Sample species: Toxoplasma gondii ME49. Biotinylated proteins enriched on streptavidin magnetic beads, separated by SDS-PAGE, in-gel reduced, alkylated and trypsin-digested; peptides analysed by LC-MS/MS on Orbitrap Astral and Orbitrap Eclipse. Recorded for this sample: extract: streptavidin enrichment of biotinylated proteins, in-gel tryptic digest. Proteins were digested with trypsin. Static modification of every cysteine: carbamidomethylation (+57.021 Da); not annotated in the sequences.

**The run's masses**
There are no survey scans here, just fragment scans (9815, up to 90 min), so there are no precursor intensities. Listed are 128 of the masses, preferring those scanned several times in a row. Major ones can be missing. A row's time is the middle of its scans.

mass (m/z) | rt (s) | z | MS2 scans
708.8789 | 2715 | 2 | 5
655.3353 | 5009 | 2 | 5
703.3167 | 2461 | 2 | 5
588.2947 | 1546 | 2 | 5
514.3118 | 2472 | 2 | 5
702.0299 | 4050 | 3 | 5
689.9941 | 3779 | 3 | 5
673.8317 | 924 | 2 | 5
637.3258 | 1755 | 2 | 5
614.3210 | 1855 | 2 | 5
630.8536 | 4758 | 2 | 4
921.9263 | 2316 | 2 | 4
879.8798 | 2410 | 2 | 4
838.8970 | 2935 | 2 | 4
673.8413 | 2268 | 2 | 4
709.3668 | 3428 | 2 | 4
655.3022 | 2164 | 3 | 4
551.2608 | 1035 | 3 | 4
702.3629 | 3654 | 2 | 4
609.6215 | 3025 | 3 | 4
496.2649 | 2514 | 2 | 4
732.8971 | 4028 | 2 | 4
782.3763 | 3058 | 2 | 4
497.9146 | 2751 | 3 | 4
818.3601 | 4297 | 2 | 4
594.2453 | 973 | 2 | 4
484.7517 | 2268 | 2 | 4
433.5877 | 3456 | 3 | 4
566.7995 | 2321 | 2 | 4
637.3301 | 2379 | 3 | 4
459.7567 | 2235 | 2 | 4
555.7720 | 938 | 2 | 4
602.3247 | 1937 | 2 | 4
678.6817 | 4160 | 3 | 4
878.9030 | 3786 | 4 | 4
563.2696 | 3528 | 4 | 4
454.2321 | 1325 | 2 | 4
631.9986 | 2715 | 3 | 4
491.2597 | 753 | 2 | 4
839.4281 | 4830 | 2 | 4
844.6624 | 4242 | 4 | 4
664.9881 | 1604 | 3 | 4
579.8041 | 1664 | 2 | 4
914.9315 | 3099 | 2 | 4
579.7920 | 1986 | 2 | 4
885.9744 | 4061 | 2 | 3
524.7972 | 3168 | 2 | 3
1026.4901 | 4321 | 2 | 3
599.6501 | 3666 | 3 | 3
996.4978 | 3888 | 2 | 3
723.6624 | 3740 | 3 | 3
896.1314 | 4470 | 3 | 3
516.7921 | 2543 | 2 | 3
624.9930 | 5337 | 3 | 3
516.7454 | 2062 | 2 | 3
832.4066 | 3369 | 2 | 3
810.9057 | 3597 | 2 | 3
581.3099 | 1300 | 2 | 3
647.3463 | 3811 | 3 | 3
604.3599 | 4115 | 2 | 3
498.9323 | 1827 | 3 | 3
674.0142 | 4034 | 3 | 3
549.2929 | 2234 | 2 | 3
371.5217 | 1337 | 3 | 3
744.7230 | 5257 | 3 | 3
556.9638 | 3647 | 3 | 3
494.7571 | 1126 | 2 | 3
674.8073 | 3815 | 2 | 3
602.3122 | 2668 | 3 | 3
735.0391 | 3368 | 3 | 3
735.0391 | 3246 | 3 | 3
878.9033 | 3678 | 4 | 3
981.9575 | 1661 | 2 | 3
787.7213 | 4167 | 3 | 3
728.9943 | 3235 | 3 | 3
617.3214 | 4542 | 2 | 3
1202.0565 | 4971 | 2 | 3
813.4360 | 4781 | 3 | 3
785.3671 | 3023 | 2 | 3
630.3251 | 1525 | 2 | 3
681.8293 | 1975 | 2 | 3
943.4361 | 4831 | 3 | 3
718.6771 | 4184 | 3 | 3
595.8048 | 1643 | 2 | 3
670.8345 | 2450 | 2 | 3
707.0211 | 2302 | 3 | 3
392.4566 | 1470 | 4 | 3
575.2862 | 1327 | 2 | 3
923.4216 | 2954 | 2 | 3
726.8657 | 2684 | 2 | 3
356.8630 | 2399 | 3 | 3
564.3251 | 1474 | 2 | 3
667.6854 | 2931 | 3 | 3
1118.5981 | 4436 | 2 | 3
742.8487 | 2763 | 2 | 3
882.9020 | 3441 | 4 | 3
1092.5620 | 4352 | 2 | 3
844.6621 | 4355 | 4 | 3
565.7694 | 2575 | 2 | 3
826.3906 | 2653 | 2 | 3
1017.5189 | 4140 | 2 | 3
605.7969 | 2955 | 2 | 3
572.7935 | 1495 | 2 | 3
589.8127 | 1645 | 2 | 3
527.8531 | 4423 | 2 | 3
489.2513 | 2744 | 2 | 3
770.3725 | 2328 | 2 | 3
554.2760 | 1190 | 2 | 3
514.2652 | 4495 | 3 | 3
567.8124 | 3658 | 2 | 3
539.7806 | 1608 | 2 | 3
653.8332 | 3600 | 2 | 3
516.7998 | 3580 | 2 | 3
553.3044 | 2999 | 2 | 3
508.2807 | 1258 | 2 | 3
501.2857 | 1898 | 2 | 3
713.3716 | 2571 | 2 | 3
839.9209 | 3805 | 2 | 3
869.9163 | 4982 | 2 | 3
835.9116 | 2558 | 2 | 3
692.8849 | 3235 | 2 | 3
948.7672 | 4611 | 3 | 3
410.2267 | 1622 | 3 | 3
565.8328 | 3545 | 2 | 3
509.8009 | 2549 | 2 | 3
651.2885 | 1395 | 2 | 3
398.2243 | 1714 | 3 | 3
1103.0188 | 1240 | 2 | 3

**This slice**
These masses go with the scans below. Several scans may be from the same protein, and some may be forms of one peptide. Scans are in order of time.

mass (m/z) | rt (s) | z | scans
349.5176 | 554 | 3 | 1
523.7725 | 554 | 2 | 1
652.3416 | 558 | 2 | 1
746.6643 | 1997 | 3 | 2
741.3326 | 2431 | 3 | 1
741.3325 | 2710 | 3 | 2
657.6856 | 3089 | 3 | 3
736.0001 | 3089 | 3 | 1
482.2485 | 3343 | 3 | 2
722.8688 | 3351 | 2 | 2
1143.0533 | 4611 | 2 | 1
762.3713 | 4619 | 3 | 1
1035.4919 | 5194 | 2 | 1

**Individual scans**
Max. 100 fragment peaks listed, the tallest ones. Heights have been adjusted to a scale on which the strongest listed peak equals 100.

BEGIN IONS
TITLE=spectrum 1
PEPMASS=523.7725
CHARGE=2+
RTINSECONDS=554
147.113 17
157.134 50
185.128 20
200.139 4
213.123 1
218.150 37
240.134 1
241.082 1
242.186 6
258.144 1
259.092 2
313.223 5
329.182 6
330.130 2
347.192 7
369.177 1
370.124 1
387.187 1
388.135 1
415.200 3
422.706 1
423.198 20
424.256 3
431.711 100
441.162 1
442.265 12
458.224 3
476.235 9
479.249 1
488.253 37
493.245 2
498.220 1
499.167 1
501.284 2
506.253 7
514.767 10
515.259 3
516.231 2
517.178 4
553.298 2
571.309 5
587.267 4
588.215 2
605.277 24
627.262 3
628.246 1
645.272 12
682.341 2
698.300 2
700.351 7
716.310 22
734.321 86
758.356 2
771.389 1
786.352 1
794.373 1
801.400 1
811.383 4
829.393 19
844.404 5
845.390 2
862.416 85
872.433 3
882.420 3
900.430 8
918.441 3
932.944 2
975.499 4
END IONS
Annotation:
ion	m/z
y1	147.113
y2	218.150
y3	347.192
y4	476.235
y5	605.277
y6	734.321
y7	862.416
y7²⁺	431.711
y8	975.499
y8²⁺	488.253
b2	185.128
b3	313.223
b4	442.265
b5	571.309
b6	700.351
b7	829.393
b7²⁺	415.200
b8	900.430
y2-H2O	200.139
y3-H2O	329.182
y4-H2O	458.224
y5-H2O	587.267
y6-H2O	716.310
y7-H2O	844.404
y7-NH3	845.390
y7-H2O²⁺	422.706
y7-NH3²⁺	423.198
y8-H2O²⁺	479.249
b4-H2O	424.256
b4-NH3²⁺	213.123
b5-H2O	553.298
b6-H2O	682.341
b7-H2O	811.383
b8-H2O	882.420
a2	157.134
a7	801.400
a8	872.433
precursor-H2O²⁺	514.767
precursor-NH3²⁺	515.259
int KE-H2O	240.134
int EE-H2O	241.082
int LK	242.186
int KE	258.144
int EE	259.092
int EEA	330.130
int KEE-H2O	369.177
int EEE-H2O	370.124
int KEE	387.187
int EEE	388.135
int KEEE	516.231
int EEEE	517.178
Top candidate: ALKEEEEAK
Assignment confidence: 99%
Other contenders: none
From: Splicing factor Cactin (TGME49_244380, S8GPP8)

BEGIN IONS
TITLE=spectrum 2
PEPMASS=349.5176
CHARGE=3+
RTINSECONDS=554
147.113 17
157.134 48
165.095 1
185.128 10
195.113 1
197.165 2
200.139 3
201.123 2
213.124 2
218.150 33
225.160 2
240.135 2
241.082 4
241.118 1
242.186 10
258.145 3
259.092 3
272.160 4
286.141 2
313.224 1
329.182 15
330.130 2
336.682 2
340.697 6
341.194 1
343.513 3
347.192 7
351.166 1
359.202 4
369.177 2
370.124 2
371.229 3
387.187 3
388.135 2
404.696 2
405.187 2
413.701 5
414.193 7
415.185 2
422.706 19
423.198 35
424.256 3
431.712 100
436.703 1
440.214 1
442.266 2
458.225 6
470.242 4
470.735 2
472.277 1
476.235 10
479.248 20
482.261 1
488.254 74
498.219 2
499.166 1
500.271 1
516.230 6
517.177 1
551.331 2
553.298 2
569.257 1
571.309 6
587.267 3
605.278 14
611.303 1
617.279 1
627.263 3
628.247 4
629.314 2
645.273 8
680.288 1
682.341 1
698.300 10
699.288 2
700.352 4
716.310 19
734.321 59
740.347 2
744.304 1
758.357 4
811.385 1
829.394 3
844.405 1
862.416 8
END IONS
The same neutral mass as scan 1, in a different charge state and at about the same time. The peaks in common include that scan's y2, y3, y4, y5, y6, y7, y7²⁺ and y8²⁺.
Annotation:
ion	m/z
y1	147.113
y2	218.150
y3	347.192
y4	476.235
y5	605.278
y6	734.321
y7	862.416
y7²⁺	431.712
y8²⁺	488.254
b2	185.128
b3	313.224
b4	442.266
b5	571.309
b6	700.352
b7	829.394
y2-H2O	200.139
y2-NH3	201.123
y3-H2O	329.182
y3-H2O²⁺	165.095
y4-H2O	458.225
y5-H2O	587.267
y6-H2O	716.310
y7-H2O	844.405
y7-H2O²⁺	422.706
y7-NH3²⁺	423.198
y8-H2O²⁺	479.248
b4-H2O	424.256
b4-NH3²⁺	213.124
b5-H2O	553.298
b6-H2O	682.341
b7-H2O	811.385
a2	157.134
precursor-H2O³⁺	343.513
int KE-H2O	240.135
int EE-H2O	241.082
int LK	242.186
int KE	258.145
int EE	259.092
int EEA	330.130
int KEE-H2O	369.177
int EEE-H2O	370.124
int LKE	371.229
int KEE	387.187
int EEE	388.135
int LKEE	500.271
int KEEE	516.230
int EEEE	517.177
Top candidate: ALKEEEEAK
Assignment confidence: 99%
Other contenders: none
From: Splicing factor Cactin (TGME49_244380, S8GPP8)

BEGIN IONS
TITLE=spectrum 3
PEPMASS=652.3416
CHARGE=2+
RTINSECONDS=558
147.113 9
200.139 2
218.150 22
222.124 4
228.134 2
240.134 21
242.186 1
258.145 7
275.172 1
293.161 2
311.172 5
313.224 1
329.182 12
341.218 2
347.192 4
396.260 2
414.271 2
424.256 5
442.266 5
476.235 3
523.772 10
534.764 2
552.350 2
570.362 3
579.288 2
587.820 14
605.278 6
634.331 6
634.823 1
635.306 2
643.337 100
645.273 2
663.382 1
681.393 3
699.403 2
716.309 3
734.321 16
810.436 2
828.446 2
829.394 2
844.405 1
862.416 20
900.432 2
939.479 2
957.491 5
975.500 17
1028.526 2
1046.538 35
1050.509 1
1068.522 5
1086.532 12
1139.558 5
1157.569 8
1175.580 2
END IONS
Compared with scan 2, the neutral mass is about 257.14 Da heavier. The peaks in common include scan 2's y1, y2, y3, y4, y5, y6 and y7. Moved by the same mass: that scan's b2 to 442.266 (b4 here), b3 to 570.362 (b5 here), b4 to 699.403 (b6 here), b5 to 828.446 (b7 here), b6 to 957.491 (b8 here).
Annotation:
ion	m/z
y1	147.113
y2	218.150
y3	347.192
y4	476.235
y5	605.278
y6	734.321
y7	862.416
y8	975.500
y9	1046.538
y9²⁺	523.772
y10²⁺	587.820
b2	258.145
b3	329.182
b4	442.266
b5	570.362
b6	699.403
b7	828.446
b8	957.491
b9	1086.532
b10	1157.569
b10²⁺	579.288
y2-H2O	200.139
y6-H2O	716.309
y7-H2O	844.405
y9-H2O	1028.526
b2-H2O	240.134
b3-H2O	311.172
b4-H2O	424.256
b5-H2O	552.350
b6-H2O	681.393
b7-H2O	810.436
b8-H2O	939.479
b9-H2O	1068.522
b9-H2O²⁺	534.764
b10-H2O	1139.558
a4	414.271
precursor-H2O²⁺	643.337
int LK	242.186
int KAL	313.224
Top candidate: EKALKEEEEAK
Assignment confidence: 99%
Other contenders: none
From: Splicing factor Cactin (TGME49_244380, S8GPP8)

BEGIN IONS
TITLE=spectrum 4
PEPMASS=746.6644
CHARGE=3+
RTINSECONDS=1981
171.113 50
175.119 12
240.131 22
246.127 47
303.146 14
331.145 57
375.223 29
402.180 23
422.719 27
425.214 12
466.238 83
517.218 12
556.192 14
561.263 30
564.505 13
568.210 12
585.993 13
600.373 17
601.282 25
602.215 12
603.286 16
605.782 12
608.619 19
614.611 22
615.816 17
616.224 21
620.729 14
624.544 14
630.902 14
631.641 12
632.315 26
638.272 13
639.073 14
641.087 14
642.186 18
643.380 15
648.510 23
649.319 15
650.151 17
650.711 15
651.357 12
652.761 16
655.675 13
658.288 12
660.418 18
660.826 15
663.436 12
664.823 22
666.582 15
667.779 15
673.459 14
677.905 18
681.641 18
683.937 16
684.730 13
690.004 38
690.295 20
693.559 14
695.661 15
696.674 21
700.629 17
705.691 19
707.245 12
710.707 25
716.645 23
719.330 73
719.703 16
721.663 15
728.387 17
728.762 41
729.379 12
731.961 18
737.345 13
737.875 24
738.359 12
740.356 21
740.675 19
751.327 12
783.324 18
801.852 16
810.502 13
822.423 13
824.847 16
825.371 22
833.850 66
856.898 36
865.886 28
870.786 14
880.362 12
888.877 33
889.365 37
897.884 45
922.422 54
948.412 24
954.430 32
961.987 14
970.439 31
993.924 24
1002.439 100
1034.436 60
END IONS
Annotation:
ion	m/z
y1	175.119
y5	561.263
y7	719.330
y12²⁺	690.295
y13²⁺	783.324
y14²⁺	833.850
y15²⁺	897.884
y16²⁺	954.430
y17²⁺	1034.436
b2	171.113
b3	331.145
y12-CH4SO²⁺	658.288
y14-CH4SO²⁺	801.852
y14-H2O²⁺	824.847
y15-H2O²⁺	888.877
y15-NH3²⁺	889.365
y16-CH4SO²⁺	922.422
y17-CH4SO²⁺	1002.439
b12-H2O²⁺	751.327
b15-H2O²⁺	865.886
a3	303.146
int CLQ	402.180
Top candidate: AVCLQTWHM[Oxidation]M[Oxidation]TQSAADAER
Assignment confidence: 99%
Other contenders: none
From: Splicing factor Cactin (TGME49_244380, S8GPP8)

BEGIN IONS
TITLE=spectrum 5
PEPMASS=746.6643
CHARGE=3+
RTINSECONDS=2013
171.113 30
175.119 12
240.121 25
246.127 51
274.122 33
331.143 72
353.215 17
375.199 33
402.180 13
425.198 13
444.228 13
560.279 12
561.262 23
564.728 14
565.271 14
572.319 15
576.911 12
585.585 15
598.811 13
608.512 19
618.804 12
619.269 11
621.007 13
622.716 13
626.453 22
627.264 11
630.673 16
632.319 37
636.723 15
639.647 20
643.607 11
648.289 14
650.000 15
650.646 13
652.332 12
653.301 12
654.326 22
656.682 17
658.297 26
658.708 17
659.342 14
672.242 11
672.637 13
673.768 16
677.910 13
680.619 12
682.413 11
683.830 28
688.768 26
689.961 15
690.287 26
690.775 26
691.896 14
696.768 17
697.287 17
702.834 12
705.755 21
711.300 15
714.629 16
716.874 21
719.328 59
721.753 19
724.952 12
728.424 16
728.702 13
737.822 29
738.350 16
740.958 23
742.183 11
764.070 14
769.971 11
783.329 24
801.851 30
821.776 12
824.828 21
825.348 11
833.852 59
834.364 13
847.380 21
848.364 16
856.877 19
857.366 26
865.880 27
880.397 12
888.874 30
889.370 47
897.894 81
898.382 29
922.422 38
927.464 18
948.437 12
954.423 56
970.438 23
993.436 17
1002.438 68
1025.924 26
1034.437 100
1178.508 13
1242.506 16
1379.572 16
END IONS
Same precursor as scan 4. Recurring here: scan 4's y1, y5, y7, y12²⁺, y13²⁺, y14²⁺, y16²⁺ and y17²⁺.
Annotation:
ion	m/z
y1	175.119
y3	375.199
y5	561.262
y7	719.328
y9	948.437
y11	1242.506
y12	1379.572
y12²⁺	690.287
y13²⁺	783.329
y14²⁺	833.852
y16²⁺	954.423
y17²⁺	1034.437
y17³⁺	689.961
b2	171.113
b3	331.143
b4	444.228
y11-CH4SO	1178.508
y14-CH4SO²⁺	801.851
y15-H2O²⁺	888.874
y15-NH3²⁺	889.370
y16-CH4SO²⁺	922.422
y17-CH4SO²⁺	1002.438
y17-NH3²⁺	1025.924
b15-H2O²⁺	865.880
int CLQ	402.180
Top candidate: AVCLQTWHM[Oxidation]M[Oxidation]TQSAADAER
Assignment confidence: 99%
Other contenders: none
From: Splicing factor Cactin (TGME49_244380, S8GPP8)

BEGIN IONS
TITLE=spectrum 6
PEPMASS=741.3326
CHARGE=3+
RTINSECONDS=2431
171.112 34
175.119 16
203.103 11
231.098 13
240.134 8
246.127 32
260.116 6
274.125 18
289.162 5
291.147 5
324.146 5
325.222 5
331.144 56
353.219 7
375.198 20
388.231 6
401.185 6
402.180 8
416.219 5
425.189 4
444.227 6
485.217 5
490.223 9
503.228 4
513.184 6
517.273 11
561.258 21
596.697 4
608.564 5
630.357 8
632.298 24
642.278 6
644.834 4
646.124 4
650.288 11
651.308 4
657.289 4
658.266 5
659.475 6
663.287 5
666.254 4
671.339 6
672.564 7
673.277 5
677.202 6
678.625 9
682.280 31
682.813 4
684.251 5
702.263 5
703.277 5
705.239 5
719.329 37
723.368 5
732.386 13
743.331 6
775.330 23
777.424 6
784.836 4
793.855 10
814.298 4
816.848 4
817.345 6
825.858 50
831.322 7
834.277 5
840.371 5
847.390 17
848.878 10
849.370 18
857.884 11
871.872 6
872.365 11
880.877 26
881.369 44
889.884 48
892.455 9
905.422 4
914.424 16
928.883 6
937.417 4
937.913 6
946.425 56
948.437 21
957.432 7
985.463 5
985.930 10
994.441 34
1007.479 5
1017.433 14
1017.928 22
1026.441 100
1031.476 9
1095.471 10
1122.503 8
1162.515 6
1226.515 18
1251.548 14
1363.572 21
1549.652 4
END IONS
Compared with scan 5, the neutral mass is about 16.00 Da lighter. Recurring here: that scan's b2, b3, b4, y1, y3, y5, y7 and y9. Moved by the same mass, divided by the ion's charge: scan 5's y11 to 1226.515, y12 to 1363.572, y13²⁺ to 775.330, y14²⁺ to 825.858, y16²⁺ to 946.425.
Annotation:
ion	m/z
y1	175.119
y3	375.198
y4	490.223
y5	561.258
y6	632.298
y7	719.329
y8	847.390
y9	948.437
y10	1095.471
y11	1226.515
y12	1363.572
y13	1549.652
y13²⁺	775.330
y14²⁺	825.858
y15²⁺	889.884
y16²⁺	946.425
y17²⁺	1026.441
b2	171.112
b3	331.144
b4	444.227
y10-CH4SO	1031.476
y11-CH4SO	1162.515
y12-H2O²⁺	673.277
y14-CH4SO²⁺	793.855
y14-H2O²⁺	816.848
y14-NH3²⁺	817.345
y15-H2O²⁺	880.877
y15-NH3²⁺	881.369
y16-CH4SO²⁺	914.424
y16-H2O²⁺	937.417
y16-NH3²⁺	937.913
y17-CH4SO²⁺	994.441
y17-H2O²⁺	1017.433
y17-NH3²⁺	1017.928
b12-H2O²⁺	743.331
b15-H2O²⁺	857.884
int WH	324.146
int CLQ	402.180
int CLQT	503.228
Top candidate: AVCLQTWHMM[Oxidation]TQSAADAER
Assignment confidence: 95%
Other contenders: none
From: Splicing factor Cactin (TGME49_244380, S8GPP8)

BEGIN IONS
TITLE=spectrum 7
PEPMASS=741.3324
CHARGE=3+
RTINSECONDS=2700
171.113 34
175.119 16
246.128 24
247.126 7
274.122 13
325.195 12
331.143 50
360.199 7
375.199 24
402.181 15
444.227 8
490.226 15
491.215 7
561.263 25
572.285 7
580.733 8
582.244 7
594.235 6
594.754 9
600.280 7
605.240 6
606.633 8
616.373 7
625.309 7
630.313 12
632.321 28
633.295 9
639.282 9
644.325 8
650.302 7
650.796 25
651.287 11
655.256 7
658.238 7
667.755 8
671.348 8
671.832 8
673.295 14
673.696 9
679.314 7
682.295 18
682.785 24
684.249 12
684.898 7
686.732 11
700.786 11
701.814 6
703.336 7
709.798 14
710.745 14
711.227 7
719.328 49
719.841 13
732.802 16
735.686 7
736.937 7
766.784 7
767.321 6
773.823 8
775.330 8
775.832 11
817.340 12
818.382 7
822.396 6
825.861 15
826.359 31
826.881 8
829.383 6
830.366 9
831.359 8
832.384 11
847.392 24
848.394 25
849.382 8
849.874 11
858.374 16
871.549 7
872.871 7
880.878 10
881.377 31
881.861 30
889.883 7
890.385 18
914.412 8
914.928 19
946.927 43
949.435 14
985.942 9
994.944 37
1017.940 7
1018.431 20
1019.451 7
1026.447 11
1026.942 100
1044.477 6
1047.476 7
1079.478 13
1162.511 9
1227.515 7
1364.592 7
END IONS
Same precursor as scan 6, but 4 min later. A modification may sit on another residue here, which would move the fragments between the two sites. The peaks in common include scan 6's y4, y5, y7, y8, y13²⁺, y14²⁺, y15²⁺ and y17²⁺.
Annotation:
ion	m/z
y1	175.119
y3	375.199
y4	490.226
y5	561.263
y7	719.328
y8	847.392
y10	1079.478
y12²⁺	682.295
y13²⁺	775.330
y14²⁺	825.861
y15²⁺	889.883
y17²⁺	1026.447
b2	171.113
b3	331.143
b4	444.227
b5	572.285
b14²⁺	831.359
y8-H2O	829.383
y8-NH3	830.366
y11-CH4SO	1162.511
y14-NH3²⁺	817.340
y15-H2O²⁺	880.878
y15-NH3²⁺	881.377
b15-NH3²⁺	858.374
int CLQ	402.181
y13²⁺ isotope	775.832
y8 isotope	848.394
Top candidate: AVCLQTWHM[Oxidation]MTQSAADAER
Assignment confidence: 95%
Other contenders: none
From: Splicing factor Cactin (TGME49_244380, S8GPP8)

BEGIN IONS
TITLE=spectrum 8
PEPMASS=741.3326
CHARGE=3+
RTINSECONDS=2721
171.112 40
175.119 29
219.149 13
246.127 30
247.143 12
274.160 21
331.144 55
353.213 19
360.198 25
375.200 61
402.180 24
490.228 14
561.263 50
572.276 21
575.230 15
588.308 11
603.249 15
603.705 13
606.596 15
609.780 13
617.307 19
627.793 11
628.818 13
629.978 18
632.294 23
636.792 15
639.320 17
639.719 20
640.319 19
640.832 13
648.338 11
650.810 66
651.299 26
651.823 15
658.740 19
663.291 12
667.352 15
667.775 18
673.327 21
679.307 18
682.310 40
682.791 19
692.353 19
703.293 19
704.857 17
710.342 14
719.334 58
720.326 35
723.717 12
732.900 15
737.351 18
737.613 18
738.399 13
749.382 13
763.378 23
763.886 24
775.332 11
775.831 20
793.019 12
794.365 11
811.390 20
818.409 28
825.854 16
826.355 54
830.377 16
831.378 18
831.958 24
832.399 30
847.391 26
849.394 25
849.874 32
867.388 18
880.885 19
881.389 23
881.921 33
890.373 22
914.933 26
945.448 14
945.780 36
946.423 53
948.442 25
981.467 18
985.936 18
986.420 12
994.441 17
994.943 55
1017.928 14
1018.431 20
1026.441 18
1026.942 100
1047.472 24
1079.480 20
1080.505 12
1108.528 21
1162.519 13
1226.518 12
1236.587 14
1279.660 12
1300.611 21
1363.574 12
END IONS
Same precursor as scan 6, but 5 min later. A modification may sit on another residue here, which would move the fragments between the two sites. Shared peaks include that scan's y8, y9, y11, y12, y13²⁺, y14²⁺, y16²⁺ and y17²⁺.
Annotation:
ion	m/z
y1	175.119
y3	375.200
y4	490.228
y5	561.263
y6	632.294
y7	719.334
y8	847.391
y9	948.442
y10	1079.480
y11	1226.518
y12	1363.574
y13²⁺	775.332
y14²⁺	825.854
y16²⁺	946.423
y17²⁺	1026.441
b2	171.112
b3	331.144
b6	673.327
b14²⁺	831.378
y8-NH3	830.377
y11-CH4SO	1162.519
y15-H2O²⁺	880.885
y17-CH4SO²⁺	994.441
y17-NH3²⁺	1017.928
b11-H2O²⁺	679.307
int CLQ	402.180
y13²⁺ isotope	775.831
y15-H2O²⁺ isotope	881.389
y17-NH3²⁺ isotope	1018.431
Top candidate: AVCLQTWHM[Oxidation]MTQSAADAER
Assignment confidence: 90%
Other contenders: AVCLQTWHMM[Oxidation]TQSAADAER [10%]
From: Splicing factor Cactin (TGME49_244380, S8GPP8)

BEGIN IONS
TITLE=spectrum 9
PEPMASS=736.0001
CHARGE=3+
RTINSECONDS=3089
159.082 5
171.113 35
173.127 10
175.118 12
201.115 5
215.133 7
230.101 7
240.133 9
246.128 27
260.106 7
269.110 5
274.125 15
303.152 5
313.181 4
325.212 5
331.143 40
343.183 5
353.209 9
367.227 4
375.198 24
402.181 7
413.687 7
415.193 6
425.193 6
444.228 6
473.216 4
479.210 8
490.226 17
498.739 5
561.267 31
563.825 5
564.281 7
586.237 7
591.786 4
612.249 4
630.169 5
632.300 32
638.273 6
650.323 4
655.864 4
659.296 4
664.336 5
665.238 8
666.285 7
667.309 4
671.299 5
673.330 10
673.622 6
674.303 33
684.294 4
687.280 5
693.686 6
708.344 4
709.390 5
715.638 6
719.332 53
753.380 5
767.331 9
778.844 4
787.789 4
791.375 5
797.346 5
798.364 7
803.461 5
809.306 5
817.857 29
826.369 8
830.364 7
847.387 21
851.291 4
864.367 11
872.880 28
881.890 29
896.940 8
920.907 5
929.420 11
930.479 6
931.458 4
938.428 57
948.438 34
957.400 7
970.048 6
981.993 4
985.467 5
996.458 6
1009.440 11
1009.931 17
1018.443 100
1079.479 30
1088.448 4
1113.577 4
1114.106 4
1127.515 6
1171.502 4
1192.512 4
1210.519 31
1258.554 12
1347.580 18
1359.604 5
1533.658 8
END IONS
Relative to scan 7, the neutral mass is about 16.00 Da lighter. Shared peaks include scan 7's b4, y1, y3, y4, y5, y7, y8 and y10. Shifted by that mass, divided by the ion's charge: that scan's y13²⁺ to 767.331, y14²⁺ to 817.857, y15²⁺ to 881.890, y17²⁺ to 1018.443.
Annotation:
ion	m/z
y1	175.118
y3	375.198
y4	490.226
y5	561.267
y6	632.300
y7	719.332
y8	847.387
y9	948.438
y10	1079.479
y11	1210.519
y12	1347.580
y13	1533.658
y13²⁺	767.331
y14²⁺	817.857
y15²⁺	881.890
y16²⁺	938.428
y17²⁺	1018.443
b2	171.113
b3	331.143
b4	444.228
b6	673.330
b8²⁺	498.739
b9	1127.515
b10	1258.554
b11	1359.604
y8-NH3	830.364
y8-H2O²⁺	415.193
y11-H2O	1192.512
y15-H2O²⁺	872.880
y16-H2O²⁺	929.420
y17-H2O²⁺	1009.440
y17-NH3²⁺	1009.931
b11-H2O²⁺	671.299
b13-H2O²⁺	778.844
a3	303.152
int CL-CO	246.128
int VC	260.106
int CL	274.125
int CLQ	402.181
int TWH	425.193
Top candidate: AVCLQTWHMMTQSAADAER
Assignment confidence: 99%
Other contenders: none
From: Splicing factor Cactin (TGME49_244380, S8GPP8)

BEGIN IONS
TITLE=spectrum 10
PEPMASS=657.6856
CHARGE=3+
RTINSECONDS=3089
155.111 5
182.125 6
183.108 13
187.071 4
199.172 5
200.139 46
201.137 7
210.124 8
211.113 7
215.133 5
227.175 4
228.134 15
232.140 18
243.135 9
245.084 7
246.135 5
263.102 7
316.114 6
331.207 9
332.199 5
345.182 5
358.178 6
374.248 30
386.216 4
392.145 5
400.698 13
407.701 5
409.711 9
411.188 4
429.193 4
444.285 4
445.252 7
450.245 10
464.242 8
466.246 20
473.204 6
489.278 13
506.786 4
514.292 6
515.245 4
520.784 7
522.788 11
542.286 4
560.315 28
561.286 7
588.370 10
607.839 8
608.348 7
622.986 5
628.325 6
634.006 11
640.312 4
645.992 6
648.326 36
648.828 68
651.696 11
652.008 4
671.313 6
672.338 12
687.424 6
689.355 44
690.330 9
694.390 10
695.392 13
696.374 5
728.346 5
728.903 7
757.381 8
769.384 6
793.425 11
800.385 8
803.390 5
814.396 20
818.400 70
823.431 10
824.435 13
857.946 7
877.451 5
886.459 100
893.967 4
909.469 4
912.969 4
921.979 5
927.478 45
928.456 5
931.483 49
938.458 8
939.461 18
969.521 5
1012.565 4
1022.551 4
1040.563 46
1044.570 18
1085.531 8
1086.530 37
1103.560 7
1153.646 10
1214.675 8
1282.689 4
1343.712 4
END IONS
Annotation:
ion	m/z
y3	374.248
y4	489.278
y5	560.315
y6	689.355
y6²⁺	345.182
y7	818.400
y8	931.483
y8²⁺	466.246
y9	1044.570
y9²⁺	522.788
y11	1214.675
y11²⁺	607.839
y12	1343.712
y13²⁺	728.903
y14²⁺	793.425
y15²⁺	857.946
y16²⁺	886.459
y17³⁺	634.006
b2	200.139
b5	515.245
b6	628.325
b8	814.396
b8²⁺	407.701
b9	927.478
b9²⁺	464.242
b10	1040.563
b10²⁺	520.784
b11	1153.646
b12	1282.689
b17²⁺	912.969
y7-H2O	800.385
y7-H2O²⁺	400.698
y16-H2O²⁺	877.451
b9-H2O	909.469
b10-H2O	1022.551
a10	1012.565
precursor-NH3³⁺	652.008
int GE	187.071
int LL	227.175
int EL	243.135
int GEE	316.114
Top candidate: AKGEELEGLLLEEADARK
Assignment confidence: 99%
Other contenders: none
From: Splicing factor Cactin (TGME49_244380, S8GPP8)
Likely also present: QVFDESYLVGR (2+, m/z 656.83): b2 228.134, y2 232.140, y3 331.207, y6 694.390, y7 823.431, y8 938.458, y9 1085.531

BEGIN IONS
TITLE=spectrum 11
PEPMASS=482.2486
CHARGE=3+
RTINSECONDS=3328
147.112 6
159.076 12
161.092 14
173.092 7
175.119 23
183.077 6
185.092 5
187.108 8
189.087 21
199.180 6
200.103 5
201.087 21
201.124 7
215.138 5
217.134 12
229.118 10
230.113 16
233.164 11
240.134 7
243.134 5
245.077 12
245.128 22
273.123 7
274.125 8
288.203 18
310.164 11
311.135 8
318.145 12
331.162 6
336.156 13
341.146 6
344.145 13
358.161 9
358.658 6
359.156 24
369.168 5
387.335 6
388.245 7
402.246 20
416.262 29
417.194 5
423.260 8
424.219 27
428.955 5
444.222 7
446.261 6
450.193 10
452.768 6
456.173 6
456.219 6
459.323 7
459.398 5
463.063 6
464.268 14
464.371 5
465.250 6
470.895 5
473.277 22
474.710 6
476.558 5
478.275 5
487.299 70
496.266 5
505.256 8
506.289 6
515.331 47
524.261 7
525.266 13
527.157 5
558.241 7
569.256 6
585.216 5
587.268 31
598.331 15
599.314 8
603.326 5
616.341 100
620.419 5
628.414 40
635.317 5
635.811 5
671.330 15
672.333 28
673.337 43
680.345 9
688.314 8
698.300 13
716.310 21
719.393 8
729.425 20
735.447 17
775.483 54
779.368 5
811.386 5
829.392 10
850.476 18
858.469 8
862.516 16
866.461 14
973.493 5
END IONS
Annotation:
ion	m/z
y1	175.119
y2	288.203
y3	416.262
y4	487.299
y5	616.341
y6	729.425
y7	858.469
y8	973.493
b2	159.076
b3	230.113
b4	359.156
b6	587.268
b7	716.310
b8	829.392
y5-H2O	598.331
y5-NH3	599.314
y11-NH3²⁺	635.317
b4-H2O	341.146
b6-H2O	569.256
b7-H2O	698.300
b8-H2O	811.386
a4	331.162
a7	688.314
int ELD	358.161
Top candidate: SAAELDELEAQIR
Assignment confidence: 99%
Other contenders: none
From: Splicing factor Cactin (TGME49_244380, S8GPP8)

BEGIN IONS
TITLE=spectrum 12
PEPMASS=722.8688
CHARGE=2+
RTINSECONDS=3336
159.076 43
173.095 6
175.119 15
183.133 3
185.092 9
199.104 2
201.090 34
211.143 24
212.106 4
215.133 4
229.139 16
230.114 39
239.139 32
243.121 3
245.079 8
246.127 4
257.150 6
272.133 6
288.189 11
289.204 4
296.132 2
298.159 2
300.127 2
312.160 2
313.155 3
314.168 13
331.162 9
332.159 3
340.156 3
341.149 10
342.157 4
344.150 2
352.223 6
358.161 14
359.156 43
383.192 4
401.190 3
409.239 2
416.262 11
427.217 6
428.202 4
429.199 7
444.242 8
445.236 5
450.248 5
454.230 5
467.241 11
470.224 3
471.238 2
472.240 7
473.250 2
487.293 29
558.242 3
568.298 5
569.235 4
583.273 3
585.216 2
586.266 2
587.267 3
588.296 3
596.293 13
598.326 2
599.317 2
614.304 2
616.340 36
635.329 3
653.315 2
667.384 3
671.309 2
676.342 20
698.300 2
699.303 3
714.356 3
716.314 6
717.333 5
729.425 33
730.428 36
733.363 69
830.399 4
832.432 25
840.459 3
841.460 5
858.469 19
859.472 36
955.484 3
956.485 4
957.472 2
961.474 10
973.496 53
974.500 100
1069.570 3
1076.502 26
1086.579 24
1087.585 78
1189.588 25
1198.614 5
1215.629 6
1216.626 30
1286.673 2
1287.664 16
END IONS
The same neutral mass as scan 11, in a different charge state and at about the same time. Shared peaks include scan 11's b6, b7, y1, y3, y5, y6, y7 and y8.
Annotation:
ion	m/z
y1	175.119
y3	416.262
y5	616.340
y6	729.425
y7	858.469
y8	973.496
y9	1086.579
y10	1215.629
b2	159.076
b3	230.114
b4	359.156
b5	472.240
b6	587.267
b7	716.314
y5-H2O	598.326
y5-NH3	599.317
y7-H2O	840.459
y8-H2O	955.484
b3-H2O	212.106
b4-H2O	341.149
b5-H2O	454.230
b7-H2O	698.300
a4	331.162
a5	444.242
precursor-NH3²⁺	714.356
int ELD	358.161
int AELD	429.199
Top candidate: SAAELDELEAQIR
Assignment confidence: 99%
Other contenders: none
From: Splicing factor Cactin (TGME49_244380, S8GPP8)

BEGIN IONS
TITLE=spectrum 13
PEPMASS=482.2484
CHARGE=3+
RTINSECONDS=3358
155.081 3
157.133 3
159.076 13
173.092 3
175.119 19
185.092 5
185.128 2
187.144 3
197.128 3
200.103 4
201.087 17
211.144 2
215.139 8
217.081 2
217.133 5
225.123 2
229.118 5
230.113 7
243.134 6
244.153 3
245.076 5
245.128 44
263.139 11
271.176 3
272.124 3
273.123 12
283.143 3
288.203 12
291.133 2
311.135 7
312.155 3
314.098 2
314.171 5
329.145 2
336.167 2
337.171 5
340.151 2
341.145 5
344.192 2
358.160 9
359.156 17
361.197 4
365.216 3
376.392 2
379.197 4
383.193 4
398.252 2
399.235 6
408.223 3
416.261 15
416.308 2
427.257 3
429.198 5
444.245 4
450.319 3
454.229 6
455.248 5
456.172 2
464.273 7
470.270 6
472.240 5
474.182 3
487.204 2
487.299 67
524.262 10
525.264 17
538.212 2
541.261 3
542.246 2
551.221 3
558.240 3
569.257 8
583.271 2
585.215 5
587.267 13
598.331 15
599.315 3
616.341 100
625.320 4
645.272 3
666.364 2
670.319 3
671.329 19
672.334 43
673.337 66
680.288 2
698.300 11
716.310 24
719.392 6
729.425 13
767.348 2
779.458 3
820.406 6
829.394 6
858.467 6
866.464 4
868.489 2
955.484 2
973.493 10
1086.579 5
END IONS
Same neutral mass as scan 12, in a different charge state and at about the same time. Recurring here: scan 12's b7, y1, y3, y5, y6, y7, y8 and y9.
Annotation:
ion	m/z
y1	175.119
y2	288.203
y3	416.261
y4	487.299
y4²⁺	244.153
y5	616.341
y6	729.425
y6²⁺	365.216
y7	858.467
y8	973.493
y9	1086.579
b2	159.076
b3	230.113
b4	359.156
b5	472.240
b6	587.267
b7	716.310
b8	829.394
y2-NH3	271.176
y3-H2O	398.252
y3-NH3	399.235
y4-NH3	470.270
y5-H2O	598.331
y5-NH3	599.315
y8-H2O	955.484
b4-H2O	341.145
b5-H2O	454.229
b6-H2O	569.257
b7-H2O	698.300
a5	444.245
int AE-CO	173.092
int AQ	200.103
int AE	201.087
int EL-CO	215.139
int DE-CO	217.081
int EL-H2O	225.123
int LD	229.118
int EL	243.134
int DE	245.076
int AAE	272.124
int EAQ-H2O	311.135
int AEL	314.171
int EAQ	329.145
int ELD-H2O	340.151
int ELD	358.160
int AELD	429.198
int ELDE	487.204
Top candidate: SAAELDELEAQIR
Assignment confidence: 99%
Other contenders: none
From: Splicing factor Cactin (TGME49_244380, S8GPP8)

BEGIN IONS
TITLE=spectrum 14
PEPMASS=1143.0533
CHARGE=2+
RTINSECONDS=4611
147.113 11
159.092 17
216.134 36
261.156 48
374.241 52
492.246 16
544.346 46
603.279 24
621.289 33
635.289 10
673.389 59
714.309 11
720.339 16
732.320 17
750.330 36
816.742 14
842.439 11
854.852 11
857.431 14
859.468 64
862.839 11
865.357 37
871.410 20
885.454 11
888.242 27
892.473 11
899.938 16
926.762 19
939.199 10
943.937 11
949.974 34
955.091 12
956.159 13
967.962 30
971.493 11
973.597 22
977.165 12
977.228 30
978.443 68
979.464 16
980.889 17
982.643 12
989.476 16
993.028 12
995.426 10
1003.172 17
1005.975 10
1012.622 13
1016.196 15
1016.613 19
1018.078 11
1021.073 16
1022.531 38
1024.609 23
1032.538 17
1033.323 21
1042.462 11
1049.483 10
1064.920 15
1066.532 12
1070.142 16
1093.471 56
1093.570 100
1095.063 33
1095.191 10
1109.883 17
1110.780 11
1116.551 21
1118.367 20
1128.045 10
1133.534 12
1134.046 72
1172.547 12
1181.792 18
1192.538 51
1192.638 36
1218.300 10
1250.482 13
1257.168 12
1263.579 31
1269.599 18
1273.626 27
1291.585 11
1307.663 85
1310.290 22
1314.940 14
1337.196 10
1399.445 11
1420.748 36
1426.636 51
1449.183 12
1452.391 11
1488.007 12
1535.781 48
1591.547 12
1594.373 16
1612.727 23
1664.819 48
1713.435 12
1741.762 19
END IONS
Annotation:
ion	m/z
y1	147.113
y2	261.156
y3	374.241
y5	544.346
y6	673.389
y7	859.468
y8	1022.531
y9	1093.570
y10	1192.638
y11	1307.663
y12	1420.748
y13	1535.781
y14	1664.819
b2	216.134
b4	492.246
b5	621.289
b6	750.330
b7	865.357
b8	978.443
b9	1093.471
b10	1192.538
b11	1263.579
b12	1426.636
b13	1612.727
b14	1741.762
y7-NH3	842.439
b5-H2O	603.279
b6-H2O	732.320
precursor-H2O²⁺	1134.046
imm(W)	159.092
Top candidate: SKFEEEDIDVAYWEGILNK
Assignment confidence: 99%
Other contenders: none
From: Splicing factor Cactin (TGME49_244380, S8GPP8)

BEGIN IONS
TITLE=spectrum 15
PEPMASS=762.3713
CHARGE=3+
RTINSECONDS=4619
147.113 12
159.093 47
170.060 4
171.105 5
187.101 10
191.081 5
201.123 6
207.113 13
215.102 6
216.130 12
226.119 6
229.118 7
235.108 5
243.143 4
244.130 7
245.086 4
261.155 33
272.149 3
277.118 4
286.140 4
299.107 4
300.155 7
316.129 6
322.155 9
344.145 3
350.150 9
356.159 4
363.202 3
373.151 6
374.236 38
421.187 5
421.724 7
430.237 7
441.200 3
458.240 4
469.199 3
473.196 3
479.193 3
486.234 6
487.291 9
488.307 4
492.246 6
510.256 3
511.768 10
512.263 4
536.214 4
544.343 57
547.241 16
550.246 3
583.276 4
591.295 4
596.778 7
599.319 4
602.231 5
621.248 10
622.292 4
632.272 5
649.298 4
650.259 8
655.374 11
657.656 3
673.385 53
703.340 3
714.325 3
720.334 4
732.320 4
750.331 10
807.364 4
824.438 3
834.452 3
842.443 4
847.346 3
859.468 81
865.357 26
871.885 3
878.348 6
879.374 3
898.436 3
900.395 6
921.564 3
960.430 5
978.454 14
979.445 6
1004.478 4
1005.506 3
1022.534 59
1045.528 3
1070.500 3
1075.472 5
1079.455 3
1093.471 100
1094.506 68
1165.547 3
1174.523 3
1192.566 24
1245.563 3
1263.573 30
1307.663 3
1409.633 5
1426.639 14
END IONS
The same neutral mass as scan 14, at another charge and at about the same time. The peaks in common include that scan's y1, y2, y3, y5, y6, y7, y8 and y11.
Annotation:
ion	m/z
y1	147.113
y2	261.155
y3	374.236
y5	544.343
y6	673.385
y7	859.468
y7²⁺	430.237
y8	1022.534
y8²⁺	511.768
y11	1307.663
b3	363.202
b4	492.246
b6	750.331
b7	865.357
b8	978.454
b9	1093.471
b9²⁺	547.241
b10²⁺	596.778
b11	1263.573
b12	1426.639
y2-H2O	243.143
y2-NH3	244.130
y6-H2O	655.374
y7-NH3	842.443
y7-NH3²⁺	421.724
y8-NH3	1005.506
b6-H2O	732.320
b7-H2O	847.346
b8-H2O	960.430
b9-H2O	1075.472
b10-H2O	1174.523
b11-H2O	1245.563
b17-NH3²⁺	1004.478
int DI-CO	201.123
int AY-CO	207.113
int DV	215.102
int DI	229.118
int AY	235.108
int FE	277.118
int DVA	286.140
int EGI	300.155
int WE	316.129
int YW-CO	322.155
int DID	344.145
int YW	350.150
int WEG	373.151
int AYW	421.187
int YWE	479.193
int WEGI	486.234
int YWEG	536.214
imm(W)	159.093
Top candidate: SKFEEEDIDVAYWEGILNK
Assignment confidence: 99%
Other contenders: none
From: Splicing factor Cactin (TGME49_244380, S8GPP8)

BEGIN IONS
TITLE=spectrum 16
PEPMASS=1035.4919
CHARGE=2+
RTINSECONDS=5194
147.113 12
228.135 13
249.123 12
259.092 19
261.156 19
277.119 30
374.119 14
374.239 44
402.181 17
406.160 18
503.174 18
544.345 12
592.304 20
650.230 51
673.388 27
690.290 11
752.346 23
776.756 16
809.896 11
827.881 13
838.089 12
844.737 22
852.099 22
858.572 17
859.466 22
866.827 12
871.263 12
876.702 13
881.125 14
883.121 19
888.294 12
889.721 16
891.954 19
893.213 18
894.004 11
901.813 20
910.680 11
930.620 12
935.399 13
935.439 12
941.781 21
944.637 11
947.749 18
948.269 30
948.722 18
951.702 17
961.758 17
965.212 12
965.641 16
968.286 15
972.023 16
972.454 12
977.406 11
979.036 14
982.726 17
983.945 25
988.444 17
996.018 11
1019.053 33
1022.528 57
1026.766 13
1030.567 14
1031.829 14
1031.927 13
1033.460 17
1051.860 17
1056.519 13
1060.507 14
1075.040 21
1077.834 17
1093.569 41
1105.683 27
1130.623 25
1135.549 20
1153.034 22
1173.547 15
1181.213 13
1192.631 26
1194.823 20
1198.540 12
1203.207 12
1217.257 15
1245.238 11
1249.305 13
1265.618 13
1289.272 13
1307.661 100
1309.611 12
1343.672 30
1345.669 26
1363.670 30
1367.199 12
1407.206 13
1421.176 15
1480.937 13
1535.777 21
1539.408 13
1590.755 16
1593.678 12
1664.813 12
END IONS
Against scan 14, the neutral mass is about 215.12 Da lighter. Shared peaks include scan 14's y6, y7, y8, y9, y10, y11, y13 and y14. Shifted by that mass: scan 14's b4 to 277.119 (b2 here), b5 to 406.160 (b3 here), b7 to 650.230 (b5 here), b10 to 977.406 (b8 here).
Annotation:
ion	m/z
y1	147.113
y2	261.156
y3	374.239
y5	544.345
y6	673.388
y7	859.466
y8	1022.528
y9	1093.569
y10	1192.631
y11	1307.661
y13	1535.777
y14	1664.813
b2	277.119
b3	406.160
b5	650.230
b8	977.406
a2	249.123
int EED	374.119
Top candidate: FEEEDIDVAYWEGILNK
Assignment confidence: 99%
Other contenders: none
From: Splicing factor Cactin (TGME49_244380, S8GPP8)

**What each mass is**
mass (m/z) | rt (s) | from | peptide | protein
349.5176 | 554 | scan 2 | ALKEEEEAK | Splicing factor Cactin (S8GPP8)
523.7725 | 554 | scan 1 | ALKEEEEAK | Splicing factor Cactin (S8GPP8)
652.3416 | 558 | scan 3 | EKALKEEEEAK | Splicing factor Cactin (S8GPP8)
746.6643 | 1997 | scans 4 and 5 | AVCLQTWHM[Oxidation]M[Oxidation]TQSAADAER | Splicing factor Cactin (S8GPP8)
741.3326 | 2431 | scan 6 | AVCLQTWHMM[Oxidation]TQSAADAER | Splicing factor Cactin (S8GPP8)
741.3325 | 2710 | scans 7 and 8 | AVCLQTWHM[Oxidation]MTQSAADAER | Splicing factor Cactin (S8GPP8)
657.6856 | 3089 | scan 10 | AKGEELEGLLLEEADARK | Splicing factor Cactin (S8GPP8)
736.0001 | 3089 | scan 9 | AVCLQTWHMMTQSAADAER | Splicing factor Cactin (S8GPP8)
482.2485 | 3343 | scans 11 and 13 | SAAELDELEAQIR | Splicing factor Cactin (S8GPP8)
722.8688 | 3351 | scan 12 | SAAELDELEAQIR | Splicing factor Cactin (S8GPP8)
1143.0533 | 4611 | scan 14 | SKFEEEDIDVAYWEGILNK | Splicing factor Cactin (S8GPP8)
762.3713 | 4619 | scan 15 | SKFEEEDIDVAYWEGILNK | Splicing factor Cactin (S8GPP8)
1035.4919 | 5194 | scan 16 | FEEEDIDVAYWEGILNK | Splicing factor Cactin (S8GPP8)

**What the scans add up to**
- Scans 1, 2, 3, 4, 5, 6, 7, 8, 9, 10, 11, 12, 13, 14, 15 and 16: 7 peptides of Splicing factor Cactin (TGME49_244380, S8GPP8). These scans cover residues 318-349, 357-375, 380-390 and 394-411 of its 688 residues.